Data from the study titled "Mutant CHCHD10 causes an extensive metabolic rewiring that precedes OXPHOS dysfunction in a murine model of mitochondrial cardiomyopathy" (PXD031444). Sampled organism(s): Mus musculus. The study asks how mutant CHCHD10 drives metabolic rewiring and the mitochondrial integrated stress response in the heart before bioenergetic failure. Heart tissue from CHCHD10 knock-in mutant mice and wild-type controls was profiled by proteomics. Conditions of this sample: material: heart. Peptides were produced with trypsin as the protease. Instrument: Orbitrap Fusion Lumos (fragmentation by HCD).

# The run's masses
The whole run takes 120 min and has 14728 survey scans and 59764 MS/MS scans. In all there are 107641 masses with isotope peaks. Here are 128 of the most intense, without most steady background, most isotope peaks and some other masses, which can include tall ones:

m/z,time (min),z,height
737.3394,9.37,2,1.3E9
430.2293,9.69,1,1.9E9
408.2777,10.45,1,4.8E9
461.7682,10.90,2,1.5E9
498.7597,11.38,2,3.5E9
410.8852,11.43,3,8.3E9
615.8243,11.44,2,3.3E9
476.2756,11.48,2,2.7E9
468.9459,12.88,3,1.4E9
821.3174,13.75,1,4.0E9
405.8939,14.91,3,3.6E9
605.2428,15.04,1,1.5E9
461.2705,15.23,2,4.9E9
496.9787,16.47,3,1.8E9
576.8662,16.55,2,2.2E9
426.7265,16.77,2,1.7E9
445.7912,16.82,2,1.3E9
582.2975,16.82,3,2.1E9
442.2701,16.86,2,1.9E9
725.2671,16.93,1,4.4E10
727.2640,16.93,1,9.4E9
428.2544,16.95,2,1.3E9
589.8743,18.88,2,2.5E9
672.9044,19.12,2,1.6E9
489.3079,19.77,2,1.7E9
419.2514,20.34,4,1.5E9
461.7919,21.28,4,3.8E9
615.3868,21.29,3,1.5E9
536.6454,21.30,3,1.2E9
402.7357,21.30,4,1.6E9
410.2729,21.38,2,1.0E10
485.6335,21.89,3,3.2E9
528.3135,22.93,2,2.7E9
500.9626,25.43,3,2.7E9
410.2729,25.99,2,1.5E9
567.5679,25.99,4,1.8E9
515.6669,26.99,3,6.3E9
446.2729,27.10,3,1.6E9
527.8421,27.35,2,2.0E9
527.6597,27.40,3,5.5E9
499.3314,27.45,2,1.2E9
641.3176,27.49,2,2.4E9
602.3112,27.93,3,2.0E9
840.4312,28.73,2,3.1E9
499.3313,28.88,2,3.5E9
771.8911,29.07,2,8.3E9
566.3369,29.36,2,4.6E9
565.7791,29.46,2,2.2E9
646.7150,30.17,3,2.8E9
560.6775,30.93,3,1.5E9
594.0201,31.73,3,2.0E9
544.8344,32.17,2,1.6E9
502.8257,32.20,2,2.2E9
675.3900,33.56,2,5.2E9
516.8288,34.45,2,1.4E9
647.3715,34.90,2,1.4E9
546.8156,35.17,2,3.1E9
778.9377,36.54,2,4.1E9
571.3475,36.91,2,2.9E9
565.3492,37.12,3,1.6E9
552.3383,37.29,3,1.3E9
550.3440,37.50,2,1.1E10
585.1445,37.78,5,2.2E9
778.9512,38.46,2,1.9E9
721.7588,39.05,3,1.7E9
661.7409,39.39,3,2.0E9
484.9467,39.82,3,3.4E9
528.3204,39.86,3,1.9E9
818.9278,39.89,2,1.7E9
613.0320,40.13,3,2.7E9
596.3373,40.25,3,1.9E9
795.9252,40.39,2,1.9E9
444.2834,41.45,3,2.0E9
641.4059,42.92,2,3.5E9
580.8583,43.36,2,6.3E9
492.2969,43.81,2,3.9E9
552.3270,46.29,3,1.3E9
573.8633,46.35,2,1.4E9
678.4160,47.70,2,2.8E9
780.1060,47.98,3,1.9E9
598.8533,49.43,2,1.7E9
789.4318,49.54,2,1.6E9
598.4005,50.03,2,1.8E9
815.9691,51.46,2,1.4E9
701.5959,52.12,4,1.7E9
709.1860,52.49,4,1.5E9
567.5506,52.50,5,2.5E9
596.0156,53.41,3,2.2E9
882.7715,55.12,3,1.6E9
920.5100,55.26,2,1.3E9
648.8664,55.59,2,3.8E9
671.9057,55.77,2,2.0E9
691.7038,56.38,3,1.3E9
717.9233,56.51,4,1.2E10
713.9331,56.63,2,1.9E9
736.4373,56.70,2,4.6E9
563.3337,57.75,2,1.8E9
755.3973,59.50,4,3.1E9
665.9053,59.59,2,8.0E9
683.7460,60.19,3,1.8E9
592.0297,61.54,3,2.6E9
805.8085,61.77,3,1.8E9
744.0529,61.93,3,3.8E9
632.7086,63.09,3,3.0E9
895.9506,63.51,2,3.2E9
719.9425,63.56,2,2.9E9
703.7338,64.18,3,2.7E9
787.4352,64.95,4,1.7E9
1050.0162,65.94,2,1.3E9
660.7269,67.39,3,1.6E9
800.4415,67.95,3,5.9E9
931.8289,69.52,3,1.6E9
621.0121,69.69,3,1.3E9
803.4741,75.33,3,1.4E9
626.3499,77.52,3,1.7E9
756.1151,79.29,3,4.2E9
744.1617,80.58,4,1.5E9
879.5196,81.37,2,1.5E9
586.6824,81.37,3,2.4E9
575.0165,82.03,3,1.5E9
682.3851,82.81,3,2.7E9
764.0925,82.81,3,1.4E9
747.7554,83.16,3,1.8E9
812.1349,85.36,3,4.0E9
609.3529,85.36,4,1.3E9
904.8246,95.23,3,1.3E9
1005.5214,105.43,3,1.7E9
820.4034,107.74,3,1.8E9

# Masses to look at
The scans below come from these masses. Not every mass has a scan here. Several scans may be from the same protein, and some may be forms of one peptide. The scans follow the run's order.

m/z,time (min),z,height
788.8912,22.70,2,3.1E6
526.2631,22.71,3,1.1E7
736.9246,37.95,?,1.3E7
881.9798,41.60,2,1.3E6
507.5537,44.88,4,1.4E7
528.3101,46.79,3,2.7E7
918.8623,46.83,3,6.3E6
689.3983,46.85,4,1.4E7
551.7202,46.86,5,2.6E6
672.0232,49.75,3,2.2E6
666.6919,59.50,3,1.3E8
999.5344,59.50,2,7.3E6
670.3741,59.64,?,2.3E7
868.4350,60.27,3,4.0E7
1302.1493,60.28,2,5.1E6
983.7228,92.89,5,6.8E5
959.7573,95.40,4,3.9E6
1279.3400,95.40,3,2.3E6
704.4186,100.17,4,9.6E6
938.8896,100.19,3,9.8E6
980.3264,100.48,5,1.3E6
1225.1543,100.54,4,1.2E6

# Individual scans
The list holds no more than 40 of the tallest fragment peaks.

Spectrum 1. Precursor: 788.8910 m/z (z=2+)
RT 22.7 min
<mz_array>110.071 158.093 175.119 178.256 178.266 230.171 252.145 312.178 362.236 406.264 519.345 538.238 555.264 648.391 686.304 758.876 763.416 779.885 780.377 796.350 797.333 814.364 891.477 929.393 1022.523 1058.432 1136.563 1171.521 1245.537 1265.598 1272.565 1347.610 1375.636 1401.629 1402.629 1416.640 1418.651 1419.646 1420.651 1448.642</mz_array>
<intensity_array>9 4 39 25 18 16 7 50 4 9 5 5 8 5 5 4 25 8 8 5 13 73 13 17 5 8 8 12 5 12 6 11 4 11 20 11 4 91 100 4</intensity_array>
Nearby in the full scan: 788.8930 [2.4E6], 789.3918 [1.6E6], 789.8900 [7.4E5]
Candidate: [TMTpro]-TLEDQMNEHR
Probability correct: 0.99
Other possibilities: none
Annotation: H immonium 110.071; y1-NH3 158.093; y1 175.119; y2 312.178; b1 406.264; b2 519.345; y4-NH3 538.238; y4 555.264; b3 648.391; y5 686.304; b4 763.416; prec-H2O++ 779.885; prec-NH3++ 780.377; y6-H2O 796.350; y6-NH3 797.333; y6 814.364; b5 891.477; y7 929.393; b6 1022.523; y8 1058.432; b7 1136.563; y9 1171.521; b8 1265.598

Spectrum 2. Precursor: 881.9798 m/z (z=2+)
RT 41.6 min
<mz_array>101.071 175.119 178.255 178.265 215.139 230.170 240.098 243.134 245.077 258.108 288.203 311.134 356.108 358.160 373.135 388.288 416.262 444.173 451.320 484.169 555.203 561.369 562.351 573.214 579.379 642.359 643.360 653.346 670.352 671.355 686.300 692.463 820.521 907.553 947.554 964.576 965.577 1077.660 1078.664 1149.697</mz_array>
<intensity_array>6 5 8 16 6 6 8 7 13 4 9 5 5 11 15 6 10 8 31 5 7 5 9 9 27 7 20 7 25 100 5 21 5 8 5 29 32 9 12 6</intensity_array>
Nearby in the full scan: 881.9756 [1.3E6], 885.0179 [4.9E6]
Candidate: IEDEQALGSQLQK[TMTpro]
Probability correct: 0.99
Other possibilities: none
Annotation: Q immonium 101.071; a2 215.139; b2 243.134; b3 358.160; int(DEQ) 373.135; int(DEQA) 444.173; y1 451.320; y2-H2O 561.369; y2-NH3 562.351; y2 579.379; b6 686.300; y3 692.463; y4 820.521; y5 907.553; y6-NH3 947.554; y6 964.576; y6 isotope 965.577; y7 1077.660

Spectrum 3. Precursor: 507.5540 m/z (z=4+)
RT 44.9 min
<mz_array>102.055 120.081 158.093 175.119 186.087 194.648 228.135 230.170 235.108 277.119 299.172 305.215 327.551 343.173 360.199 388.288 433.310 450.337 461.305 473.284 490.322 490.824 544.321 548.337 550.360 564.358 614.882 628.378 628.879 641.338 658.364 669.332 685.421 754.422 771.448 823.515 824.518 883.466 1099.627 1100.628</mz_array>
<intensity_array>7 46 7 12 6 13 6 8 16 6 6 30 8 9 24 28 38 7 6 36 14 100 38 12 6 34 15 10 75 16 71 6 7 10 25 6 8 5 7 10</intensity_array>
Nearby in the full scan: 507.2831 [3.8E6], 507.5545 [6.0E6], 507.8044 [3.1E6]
Candidate: [TMTpro]-KK[TMTpro]DFELNALNAR
Probability correct: 0.95
Other possibilities: none
Annotation: E immonium 102.055; F immonium 120.081; y1-NH3 158.093; y1 175.119; int(NA) 186.087; int(LN) 228.135; int(FE) 277.119; int(LNA) 299.172; whole tag 305.215; b3+++ 327.551; y3-NH3 343.173; y3 360.199; b1 433.310; y4 473.284; b3++ 490.824; y5 544.321; int(K[TMTpro]D) 548.337; b4++ 564.358; b5++ 628.879; y6-NH3 641.338; y6 658.364; b6++ 685.421; y7-NH3 754.422; y7 771.448; y8-NH3 883.466

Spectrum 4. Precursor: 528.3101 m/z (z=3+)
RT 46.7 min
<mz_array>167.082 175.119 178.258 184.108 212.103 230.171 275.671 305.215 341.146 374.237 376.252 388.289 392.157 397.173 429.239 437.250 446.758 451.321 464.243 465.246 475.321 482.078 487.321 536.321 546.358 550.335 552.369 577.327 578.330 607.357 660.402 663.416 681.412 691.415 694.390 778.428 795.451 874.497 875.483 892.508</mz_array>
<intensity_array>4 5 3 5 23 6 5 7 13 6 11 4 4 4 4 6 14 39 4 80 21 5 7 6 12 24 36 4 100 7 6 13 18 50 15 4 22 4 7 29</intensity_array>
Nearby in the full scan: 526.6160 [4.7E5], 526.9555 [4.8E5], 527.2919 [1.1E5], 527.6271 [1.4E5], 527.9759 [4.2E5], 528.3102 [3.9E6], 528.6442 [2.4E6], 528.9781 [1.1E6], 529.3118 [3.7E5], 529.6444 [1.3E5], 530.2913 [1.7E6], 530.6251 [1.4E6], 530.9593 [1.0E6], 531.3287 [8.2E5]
Candidate: [TMTpro]-C[Carbamidomethyl]IIPNETK[TMTpro]
Probability correct: 0.50
Other possibilities: [TMTpro]-C[Carbamidomethyl]LIPNETK[TMTpro] [0.50]
Leucine and isoleucine cannot be told apart here.
Annotation, taking the likeliest candidate: int(PN-CO) 184.108; int(PN) 212.103; whole tag 305.215; int(PNE) 341.146; a1 437.250; y5++ 446.758; y1 451.321; b1 465.246; a2 550.335; y2 552.369; b2 578.330; a3 663.416; y3 681.412; b3 691.415; y4-NH3 778.428; y4 795.451; y5-H2O 874.497; y5-NH3 875.483; y5 892.508

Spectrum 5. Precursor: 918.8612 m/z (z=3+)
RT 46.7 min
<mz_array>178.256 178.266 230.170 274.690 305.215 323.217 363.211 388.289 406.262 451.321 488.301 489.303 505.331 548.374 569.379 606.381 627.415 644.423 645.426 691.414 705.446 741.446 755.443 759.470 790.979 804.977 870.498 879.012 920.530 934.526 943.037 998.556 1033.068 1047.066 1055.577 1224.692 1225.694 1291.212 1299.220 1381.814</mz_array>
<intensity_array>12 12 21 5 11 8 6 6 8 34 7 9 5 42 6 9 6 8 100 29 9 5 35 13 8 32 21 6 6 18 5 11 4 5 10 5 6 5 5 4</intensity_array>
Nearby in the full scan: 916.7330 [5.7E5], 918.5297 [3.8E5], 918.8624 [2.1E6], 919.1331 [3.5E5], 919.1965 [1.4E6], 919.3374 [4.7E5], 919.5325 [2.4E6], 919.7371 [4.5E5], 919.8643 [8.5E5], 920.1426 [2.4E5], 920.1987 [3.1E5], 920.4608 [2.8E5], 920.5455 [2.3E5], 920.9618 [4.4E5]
Candidate: [TMTpro]-TVTVK[TMTpro]EDQVMQQNPPK[TMTpro]
Probability correct: 0.99
Other possibilities: none
Annotation: y2++ 274.690; whole tag 305.215; y3++ 323.217; b1 406.262; y1 451.321; b2 505.331; y2 548.374; b5++ 569.379; b3 606.381; y3-H2O 627.415; y3 645.426; b7++ 691.414; b4 705.446; b8++ 755.443; y4 759.470; b9++ 804.977; b10++ 870.498; b11++ 934.526; b12++ 998.556; b13-NH3++ 1047.066; b13++ 1055.577; b7 1381.814

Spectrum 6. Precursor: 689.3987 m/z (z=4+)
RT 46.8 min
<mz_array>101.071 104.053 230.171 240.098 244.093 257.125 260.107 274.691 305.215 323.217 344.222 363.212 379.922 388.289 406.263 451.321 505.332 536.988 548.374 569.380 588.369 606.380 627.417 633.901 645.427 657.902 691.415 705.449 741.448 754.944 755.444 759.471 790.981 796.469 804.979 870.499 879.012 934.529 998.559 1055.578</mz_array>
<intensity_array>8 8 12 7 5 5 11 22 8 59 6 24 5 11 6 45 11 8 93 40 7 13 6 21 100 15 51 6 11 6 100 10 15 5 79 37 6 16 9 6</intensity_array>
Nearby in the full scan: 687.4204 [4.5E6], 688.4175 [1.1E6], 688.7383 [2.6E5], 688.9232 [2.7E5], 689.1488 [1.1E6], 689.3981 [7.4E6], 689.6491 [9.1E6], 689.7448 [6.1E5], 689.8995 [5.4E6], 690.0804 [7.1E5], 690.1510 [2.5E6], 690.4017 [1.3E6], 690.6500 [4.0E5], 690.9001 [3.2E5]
Same neutral mass as scan 5, in a different charge state and at about the same time. The peaks in common include that scan's b12++, b13++, y1, y2, y2++, y3, y3++ and y4.
Candidate: [TMTpro]-TVTVK[TMTpro]EDQVMQQNPPK[TMTpro]
Probability correct: 0.99
Other possibilities: none
Annotation: Q immonium 101.071; M immonium 104.053; int(DQ) 244.093; int(QQ) 257.125; int(MQ) 260.107; y2++ 274.691; whole tag 305.215; y3++ 323.217; b1 406.263; y1 451.321; b2 505.332; y2 548.374; b5++ 569.380; b3-H2O 588.369; b3 606.380; y3-H2O 627.417; b6++ 633.901; y3 645.427; b7++ 691.415; b4 705.449; b8++ 755.444; y4 759.471; b9-NH3++ 796.469; b9++ 804.979; b10++ 870.499; b11++ 934.529; b12++ 998.559; b13++ 1055.578

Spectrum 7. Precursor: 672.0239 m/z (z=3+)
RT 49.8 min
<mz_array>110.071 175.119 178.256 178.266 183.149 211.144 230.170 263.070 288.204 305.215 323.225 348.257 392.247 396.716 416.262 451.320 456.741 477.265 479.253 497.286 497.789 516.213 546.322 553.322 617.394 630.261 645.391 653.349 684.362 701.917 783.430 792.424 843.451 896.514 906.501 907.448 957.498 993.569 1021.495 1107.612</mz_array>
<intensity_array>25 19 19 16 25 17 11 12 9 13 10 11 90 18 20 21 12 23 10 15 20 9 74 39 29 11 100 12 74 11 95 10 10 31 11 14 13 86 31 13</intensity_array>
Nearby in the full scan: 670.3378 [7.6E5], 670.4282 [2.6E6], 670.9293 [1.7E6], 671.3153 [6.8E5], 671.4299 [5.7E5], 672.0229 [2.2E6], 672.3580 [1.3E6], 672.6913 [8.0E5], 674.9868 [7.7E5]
Candidate: [TMTpro]-SPGVM[Oxidation]DNPLVMHQLR
Probability correct: 0.99
Other possibilities: none
Annotation: H immonium 110.071; y1 175.119; int(PL-CO) 183.149; int(PL) 211.144; int(M[Oxidation]D) 263.070; y2 288.204; whole tag 305.215; b1 392.247; y3 416.262; y8++ 497.286; int(PGVM[Oxidation]D) 516.213; b3 546.322; y4 553.322; a4 617.394; int(PGVM[Oxidation]DN) 630.261; b4 645.391; y5 684.362; y6 783.430; b5 792.424; b6-CH4SO 843.451; y7 896.514; b6 907.448; b7-CH4SO 957.498; y8 993.569; b7 1021.495; y9 1107.612

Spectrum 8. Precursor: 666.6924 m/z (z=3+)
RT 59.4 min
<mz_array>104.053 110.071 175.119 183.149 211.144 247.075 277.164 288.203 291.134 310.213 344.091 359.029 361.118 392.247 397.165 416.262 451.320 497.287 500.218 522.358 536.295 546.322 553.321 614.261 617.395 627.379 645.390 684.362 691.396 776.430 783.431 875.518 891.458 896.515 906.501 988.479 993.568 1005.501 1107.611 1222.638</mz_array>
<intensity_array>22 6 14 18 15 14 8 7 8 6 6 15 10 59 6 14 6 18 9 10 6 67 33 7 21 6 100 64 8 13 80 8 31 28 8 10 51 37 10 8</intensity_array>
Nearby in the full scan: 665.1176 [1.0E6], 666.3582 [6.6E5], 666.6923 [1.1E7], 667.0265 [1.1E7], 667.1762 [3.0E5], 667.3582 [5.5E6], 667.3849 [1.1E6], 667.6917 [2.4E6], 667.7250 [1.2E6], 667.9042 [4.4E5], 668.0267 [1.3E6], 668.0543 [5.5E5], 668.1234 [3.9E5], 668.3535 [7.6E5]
Against scan 7, the neutral mass is about 15.99 Da lighter. Recurring here: scan 7's y3, y4, y5, y6, y7, y8, y8++ and y9. Moved by the same mass: that scan's b5 to 776.430, b6 to 891.458, b7 to 1005.501.
Candidate: [TMTpro]-SPGVMDNPLVMHQLR
Probability correct: 0.99
Other possibilities: none
Annotation: M immonium 104.053; H immonium 110.071; y1 175.119; int(PL-CO) 183.149; int(PL) 211.144; int(MD) 247.075; y4++ 277.164; y2 288.203; int(PLV) 310.213; int(MDN) 361.118; b1 392.247; int(MHQ) 397.165; y3 416.262; y8++ 497.287; int(PGVMD) 500.218; y4-NH3 536.295; b3 546.322; y4 553.321; int(PGVMDN) 614.261; a4 617.395; b4-H2O 627.379; b4 645.390; y5 684.362; b5 776.430; y6 783.431; b6 891.458; y7 896.515; b7-NH3 988.479; y8 993.568; b7 1005.501; y9 1107.611; y10 1222.638

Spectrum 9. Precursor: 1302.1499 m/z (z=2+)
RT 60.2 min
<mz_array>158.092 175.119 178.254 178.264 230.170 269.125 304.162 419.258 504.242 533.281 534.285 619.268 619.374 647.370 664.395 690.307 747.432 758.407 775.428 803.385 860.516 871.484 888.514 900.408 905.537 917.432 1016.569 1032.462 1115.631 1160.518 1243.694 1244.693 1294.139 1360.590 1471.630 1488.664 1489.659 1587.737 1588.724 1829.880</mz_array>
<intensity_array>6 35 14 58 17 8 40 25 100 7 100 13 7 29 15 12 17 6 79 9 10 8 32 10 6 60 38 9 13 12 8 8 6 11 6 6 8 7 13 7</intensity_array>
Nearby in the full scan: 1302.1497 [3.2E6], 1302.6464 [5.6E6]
Candidate: [TMTpro]-NDLQLQVQAEQDNLADAEER
Probability correct: 0.99
Other possibilities: none
Annotation: y1-NH3 158.092; y1 175.119; y2 304.162; b1 419.258; y4 504.242; b2 534.285; y5 619.268; a3 619.374; b3 647.370; y6 690.307; a4 747.432; b4-NH3 758.407; b4 775.428; y7 803.385; a5 860.516; b5-NH3 871.484; b5 888.514; y8-NH3 900.408; y8 917.432; b6 1016.569; y9 1032.462; b7 1115.631; y10 1160.518; b8 1243.694; b8 isotope 1244.693; y12 1360.590; y13-NH3 1471.630; y13 1488.664; y13 isotope 1489.659; y14 1587.737

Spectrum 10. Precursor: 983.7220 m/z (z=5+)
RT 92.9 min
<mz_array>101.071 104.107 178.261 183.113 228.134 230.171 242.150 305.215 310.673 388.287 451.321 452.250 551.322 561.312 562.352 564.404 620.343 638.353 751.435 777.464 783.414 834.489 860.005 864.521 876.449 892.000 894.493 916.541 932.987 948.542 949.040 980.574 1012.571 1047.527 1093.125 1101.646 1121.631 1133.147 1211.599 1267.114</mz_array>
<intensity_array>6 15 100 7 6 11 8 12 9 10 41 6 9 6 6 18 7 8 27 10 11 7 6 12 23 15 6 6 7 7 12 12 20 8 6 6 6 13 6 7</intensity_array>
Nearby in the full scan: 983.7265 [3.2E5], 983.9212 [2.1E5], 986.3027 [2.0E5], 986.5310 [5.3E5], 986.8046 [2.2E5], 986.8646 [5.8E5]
Candidate: [TMTpro]-M[Oxidation]VSLLQEK[TMTpro]NDLQLQVQAEQDNLADAEERC[Carbamidomethyl]DQLIK[TMTpro] via the M+1 peak
Probability correct: 0.70
Other possibilities: [TMTpro]-M[Oxidation]VSLLQEK[TMTpro]NDLQLQVQ[Deamidated]AEQDNLADAEERC[Carbamidomethyl]DQLIK[TMTpro] [0.15]
The 1 Da shift has two readings: isotope or deamidation.
Annotation, taking the likeliest candidate: Q immonium 101.071; int(QV) 228.134; int(LQ) 242.150; whole tag 305.215; y1 451.321; b1 452.250; b2 551.322; int(EK[TMTpro]) 562.352; y2 564.404; b3-H2O 620.343; b3 638.353; b4 751.435; b8++ 777.464; y10++ 783.414; b9++ 834.489; b5 864.521; y12++ 876.449; b10++ 892.000; y13++ 932.987; b11++ 948.542; b11++ isotope 949.040; b12++ 1012.571; y15++ 1047.527; b7 1121.631; b14++ 1133.147; y18++ 1211.599; y19-NH3++ 1267.114

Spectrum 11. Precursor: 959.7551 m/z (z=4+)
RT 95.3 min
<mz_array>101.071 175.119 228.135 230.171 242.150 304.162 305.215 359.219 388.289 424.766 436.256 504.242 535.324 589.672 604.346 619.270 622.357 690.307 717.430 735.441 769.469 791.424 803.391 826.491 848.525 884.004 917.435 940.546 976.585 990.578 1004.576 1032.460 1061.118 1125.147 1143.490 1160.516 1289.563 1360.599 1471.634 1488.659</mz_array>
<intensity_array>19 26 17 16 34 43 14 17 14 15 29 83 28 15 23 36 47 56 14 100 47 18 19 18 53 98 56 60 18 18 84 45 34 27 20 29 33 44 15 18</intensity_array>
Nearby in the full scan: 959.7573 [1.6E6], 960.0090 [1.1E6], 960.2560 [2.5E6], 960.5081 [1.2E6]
Relative to scan 9, this peptide measures about 1232.71 Da heavier. The peaks in common include that scan's y5, y6, y7, y8, y9, y10, y12 and y13.
Candidate: [TMTpro]-MVSLLQEK[TMTpro]NDLQLQVQAEQDNLADAEER
Probability correct: 0.99
Other possibilities: none
Annotation: Q immonium 101.071; y1 175.119; int(QV) 228.135; int(LQ) 242.150; y2 304.162; whole tag 305.215; b1 436.256; y4 504.242; b2 535.324; b3-H2O 604.346; y5 619.270; b3 622.357; y6 690.307; b4-H2O 717.430; b4 735.441; b8++ 769.469; int(EK[TMTpro]ND) 791.424; y7 803.391; b9++ 826.491; b5 848.525; b10++ 884.004; y8 917.435; b11++ 940.546; b6 976.585; b12++ 1004.576; y9 1032.460; b13++ 1061.118; b14++ 1125.147; y10-NH3 1143.490; y10 1160.516; y11 1289.563; y12 1360.599; y13-NH3 1471.634; y13 1488.659

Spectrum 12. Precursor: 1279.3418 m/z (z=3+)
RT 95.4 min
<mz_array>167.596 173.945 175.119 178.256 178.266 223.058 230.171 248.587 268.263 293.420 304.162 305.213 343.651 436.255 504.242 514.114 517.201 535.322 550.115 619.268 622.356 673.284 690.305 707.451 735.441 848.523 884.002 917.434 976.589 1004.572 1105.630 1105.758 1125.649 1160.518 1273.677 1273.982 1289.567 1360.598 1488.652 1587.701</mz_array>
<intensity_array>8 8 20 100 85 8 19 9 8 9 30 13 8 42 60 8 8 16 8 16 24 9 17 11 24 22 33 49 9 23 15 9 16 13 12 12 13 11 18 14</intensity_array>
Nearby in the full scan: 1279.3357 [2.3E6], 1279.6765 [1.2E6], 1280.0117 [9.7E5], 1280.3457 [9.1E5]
The same neutral mass as scan 11, in a different charge state and at about the same time. Recurring here: that scan's y4, y5, y6, y8, y10, y11, y12 and y13.
Candidate: [TMTpro]-MVSLLQEK[TMTpro]NDLQLQVQAEQDNLADAEER
Probability correct: 0.99
Other possibilities: none
Annotation: y1 175.119; y2 304.162; whole tag 305.213; b1 436.255; y4 504.242; b2 535.322; y5 619.268; b3 622.356; y6-NH3 673.284; y6 690.305; b4 735.441; b5 848.523; b10++ 884.002; y8 917.434; b6 976.589; b12++ 1004.572; b7 1105.630; y10 1160.518; y11 1289.567; y12 1360.598; y13 1488.652

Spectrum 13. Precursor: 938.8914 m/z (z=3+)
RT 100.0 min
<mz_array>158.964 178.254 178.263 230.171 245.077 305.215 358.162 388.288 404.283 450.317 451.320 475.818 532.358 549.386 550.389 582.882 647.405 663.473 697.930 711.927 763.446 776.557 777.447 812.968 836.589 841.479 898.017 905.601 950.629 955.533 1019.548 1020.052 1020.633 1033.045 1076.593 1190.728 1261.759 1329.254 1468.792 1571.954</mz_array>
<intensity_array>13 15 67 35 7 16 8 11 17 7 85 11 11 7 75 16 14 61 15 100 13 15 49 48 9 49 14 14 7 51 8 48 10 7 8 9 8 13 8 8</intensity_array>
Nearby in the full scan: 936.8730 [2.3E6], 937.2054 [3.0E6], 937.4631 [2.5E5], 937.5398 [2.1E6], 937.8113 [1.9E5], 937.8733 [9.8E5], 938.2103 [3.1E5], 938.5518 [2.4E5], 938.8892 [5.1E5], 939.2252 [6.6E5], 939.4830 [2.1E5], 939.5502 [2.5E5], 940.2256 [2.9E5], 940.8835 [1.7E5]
Candidate: [TMTpro]-VK[TMTpro]NLTEEMAGLDEIIVK[TMTpro]
Probability correct: 0.99
Other possibilities: none
Annotation: int(DE) 245.077; whole tag 305.215; int(LDE) 358.162; b1 404.283; y1 451.320; b3++ 475.818; b4++ 532.358; y2 550.389; b5++ 582.882; b6++ 647.405; y3 663.473; b7++ 711.927; y4 776.557; b8++ 777.447; b9++ 812.968; b2 836.589; b10++ 841.479; b11++ 898.017; y5 905.601; b3 950.629; b12++ 955.533; b13++ 1020.052; y6 1020.633; b14++ 1076.593; y8 1190.728; y9 1261.759

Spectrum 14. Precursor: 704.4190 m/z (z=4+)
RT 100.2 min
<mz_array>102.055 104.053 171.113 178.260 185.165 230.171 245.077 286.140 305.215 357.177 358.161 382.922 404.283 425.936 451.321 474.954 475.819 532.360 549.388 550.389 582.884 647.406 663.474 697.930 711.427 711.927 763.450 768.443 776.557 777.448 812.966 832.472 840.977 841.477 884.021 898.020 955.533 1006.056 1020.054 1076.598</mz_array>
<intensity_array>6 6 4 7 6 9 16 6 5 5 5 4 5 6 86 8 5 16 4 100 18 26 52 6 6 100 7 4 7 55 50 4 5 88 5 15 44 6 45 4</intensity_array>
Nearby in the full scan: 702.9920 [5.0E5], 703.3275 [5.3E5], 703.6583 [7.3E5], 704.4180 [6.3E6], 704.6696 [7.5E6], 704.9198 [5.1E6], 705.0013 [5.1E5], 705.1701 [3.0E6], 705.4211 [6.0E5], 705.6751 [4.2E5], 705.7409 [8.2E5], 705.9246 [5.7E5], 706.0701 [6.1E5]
Same neutral mass as scan 13, at another charge and at about the same time. Recurring here: that scan's b11++, b12++, b13++, b14++, y1, y2, y3 and y4.
Candidate: [TMTpro]-VK[TMTpro]NLTEEMAGLDEIIVK[TMTpro]
Probability correct: 0.99
Other possibilities: none
Annotation: E immonium 102.055; M immonium 104.053; int(GL) 171.113; int(DE) 245.077; int(GLD) 286.140; whole tag 305.215; int(AGLD) 357.177; int(LDE) 358.161; b1 404.283; y1 451.321; b3++ 475.819; b4++ 532.360; y2 550.389; b5++ 582.884; b6++ 647.406; y3 663.474; b7++ 711.927; b8-H2O++ 768.443; y4 776.557; b8++ 777.448; b9++ 812.966; b10-H2O++ 832.472; b10++ 841.477; b11++ 898.020; b12++ 955.533; b13++ 1020.054; b14++ 1076.598

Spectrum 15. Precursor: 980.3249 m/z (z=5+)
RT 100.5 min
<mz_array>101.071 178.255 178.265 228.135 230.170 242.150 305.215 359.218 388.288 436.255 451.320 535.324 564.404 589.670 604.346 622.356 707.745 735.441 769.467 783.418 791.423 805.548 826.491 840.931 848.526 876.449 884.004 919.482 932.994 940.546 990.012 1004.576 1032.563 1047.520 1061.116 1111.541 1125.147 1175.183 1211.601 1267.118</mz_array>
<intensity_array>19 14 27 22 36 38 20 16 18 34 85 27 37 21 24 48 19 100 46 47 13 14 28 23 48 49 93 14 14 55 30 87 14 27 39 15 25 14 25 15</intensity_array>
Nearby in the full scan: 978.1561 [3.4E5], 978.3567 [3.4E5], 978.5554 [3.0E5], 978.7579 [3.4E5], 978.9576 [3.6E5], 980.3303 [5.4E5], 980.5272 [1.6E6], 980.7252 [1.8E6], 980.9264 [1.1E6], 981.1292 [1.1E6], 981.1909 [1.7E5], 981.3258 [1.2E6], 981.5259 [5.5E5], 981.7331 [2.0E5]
Relative to scan 12, the neutral mass is about 1061.58 Da heavier. Shared peaks include scan 12's b1, b2, b3, b4, b5, b10++ and b12++.
Candidate: [TMTpro]-MVSLLQEK[TMTpro]NDLQLQVQAEQDNLADAEERC[Carbamidomethyl]DQLIK[TMTpro]
Probability correct: 0.99
Other possibilities: none
Annotation: Q immonium 101.071; int(QV) 228.135; int(LQ) 242.150; whole tag 305.215; b1 436.255; y1 451.320; b2 535.324; y2 564.404; b3-H2O 604.346; b3 622.356; b4 735.441; b8++ 769.467; y10++ 783.418; int(EK[TMTpro]ND) 791.423; y4 805.548; b9++ 826.491; y11++ 840.931; b5 848.526; y12++ 876.449; b10++ 884.004; y13++ 932.994; b11++ 940.546; y14++ 990.012; b12++ 1004.576; y15++ 1047.520; b13++ 1061.116; b14++ 1125.147; y18++ 1211.601; y19-NH3++ 1267.118

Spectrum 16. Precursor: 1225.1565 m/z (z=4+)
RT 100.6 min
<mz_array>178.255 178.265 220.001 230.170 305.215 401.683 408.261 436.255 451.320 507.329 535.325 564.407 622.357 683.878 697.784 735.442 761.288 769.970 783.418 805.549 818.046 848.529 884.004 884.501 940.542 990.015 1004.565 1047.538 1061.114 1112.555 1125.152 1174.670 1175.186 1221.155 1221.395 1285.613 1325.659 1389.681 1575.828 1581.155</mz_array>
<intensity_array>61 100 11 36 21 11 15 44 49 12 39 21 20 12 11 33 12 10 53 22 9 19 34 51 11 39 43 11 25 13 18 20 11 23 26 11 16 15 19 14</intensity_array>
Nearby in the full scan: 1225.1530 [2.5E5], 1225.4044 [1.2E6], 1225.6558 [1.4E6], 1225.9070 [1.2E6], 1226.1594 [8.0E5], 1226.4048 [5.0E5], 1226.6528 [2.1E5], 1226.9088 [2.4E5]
The same neutral mass as scan 15, at another charge and at about the same time. The peaks in common include scan 15's b13++, b14++, y1, y2, y4, y10++, y14++ and y15++.
Candidate: [TMTpro]-MVSLLQEK[TMTpro]NDLQLQVQAEQDNLADAEERC[Carbamidomethyl]DQLIK[TMTpro]
Probability correct: 0.99
Other possibilities: none
Annotation: whole tag 305.215; a1 408.261; b1 436.255; y1 451.320; a2 507.329; b2 535.325; y2 564.407; b3 622.357; b4 735.442; y10++ 783.418; y4 805.549; b5 848.529; b10++ 884.004; b10++ isotope 884.501; b11++ 940.542; y14++ 990.015; b12++ 1004.565; y15++ 1047.538; b13++ 1061.114; b14++ 1125.152; b15++ 1174.670

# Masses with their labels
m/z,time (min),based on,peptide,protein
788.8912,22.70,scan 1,[TMTpro]-TLEDQMNEHR,Myh7
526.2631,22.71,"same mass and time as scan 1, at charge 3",[TMTpro]-TLEDQMNEHR,Myh7
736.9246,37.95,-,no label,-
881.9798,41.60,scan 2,IEDEQALGSQLQK[TMTpro],Myh7
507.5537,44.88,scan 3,[TMTpro]-KK[TMTpro]DFELNALNAR,Myh7
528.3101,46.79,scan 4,[TMTpro]-C[Carbamidomethyl]IIPNETK[TMTpro] (I or L uncertain),Myh7 (or a close relative)
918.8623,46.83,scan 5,[TMTpro]-TVTVK[TMTpro]EDQVMQQNPPK[TMTpro],Myh7
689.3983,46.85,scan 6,[TMTpro]-TVTVK[TMTpro]EDQVMQQNPPK[TMTpro],Myh7
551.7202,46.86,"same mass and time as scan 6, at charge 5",[TMTpro]-TVTVK[TMTpro]EDQVMQQNPPK[TMTpro],Myh7
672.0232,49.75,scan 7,[TMTpro]-SPGVM[Oxidation]DNPLVMHQLR,Myh7
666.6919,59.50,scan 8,[TMTpro]-SPGVMDNPLVMHQLR,Myh7
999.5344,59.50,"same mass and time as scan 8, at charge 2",[TMTpro]-SPGVMDNPLVMHQLR,Myh7
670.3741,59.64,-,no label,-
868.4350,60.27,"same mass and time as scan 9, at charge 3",[TMTpro]-NDLQLQVQAEQDNLADAEER,Myh7
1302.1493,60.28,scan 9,[TMTpro]-NDLQLQVQAEQDNLADAEER,Myh7
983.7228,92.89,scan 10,[TMTpro]-M[Oxidation]VSLLQEK[TMTpro]NDLQLQVQAEQDNLADAEERC[Carbamidomethyl]DQLIK[TMTpro] via the M+1 peak (uncertain),Myh7
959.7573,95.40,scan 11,[TMTpro]-MVSLLQEK[TMTpro]NDLQLQVQAEQDNLADAEER,Myh7
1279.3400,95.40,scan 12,[TMTpro]-MVSLLQEK[TMTpro]NDLQLQVQAEQDNLADAEER,Myh7
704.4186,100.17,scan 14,[TMTpro]-VK[TMTpro]NLTEEMAGLDEIIVK[TMTpro],Myh7
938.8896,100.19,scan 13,[TMTpro]-VK[TMTpro]NLTEEMAGLDEIIVK[TMTpro],Myh7
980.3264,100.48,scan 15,[TMTpro]-MVSLLQEK[TMTpro]NDLQLQVQAEQDNLADAEERC[Carbamidomethyl]DQLIK[TMTpro],Myh7
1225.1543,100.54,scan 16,[TMTpro]-MVSLLQEK[TMTpro]NDLQLQVQAEQDNLADAEERC[Carbamidomethyl]DQLIK[TMTpro],Myh7

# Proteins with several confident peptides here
- Scans 1, 2, 3, 4, 5, 6, 7, 8, 9, 10, 11, 12, 13, 14, 15 and 16: 10 peptides of Myosin-7 (Myh7, Q91Z83). These scans cover residues 68-83, 672-694, 877-910, 975-991, 1082-1106 and 1251-1260 of its 1935 residues. 1 of the peptides could also come from a close relative.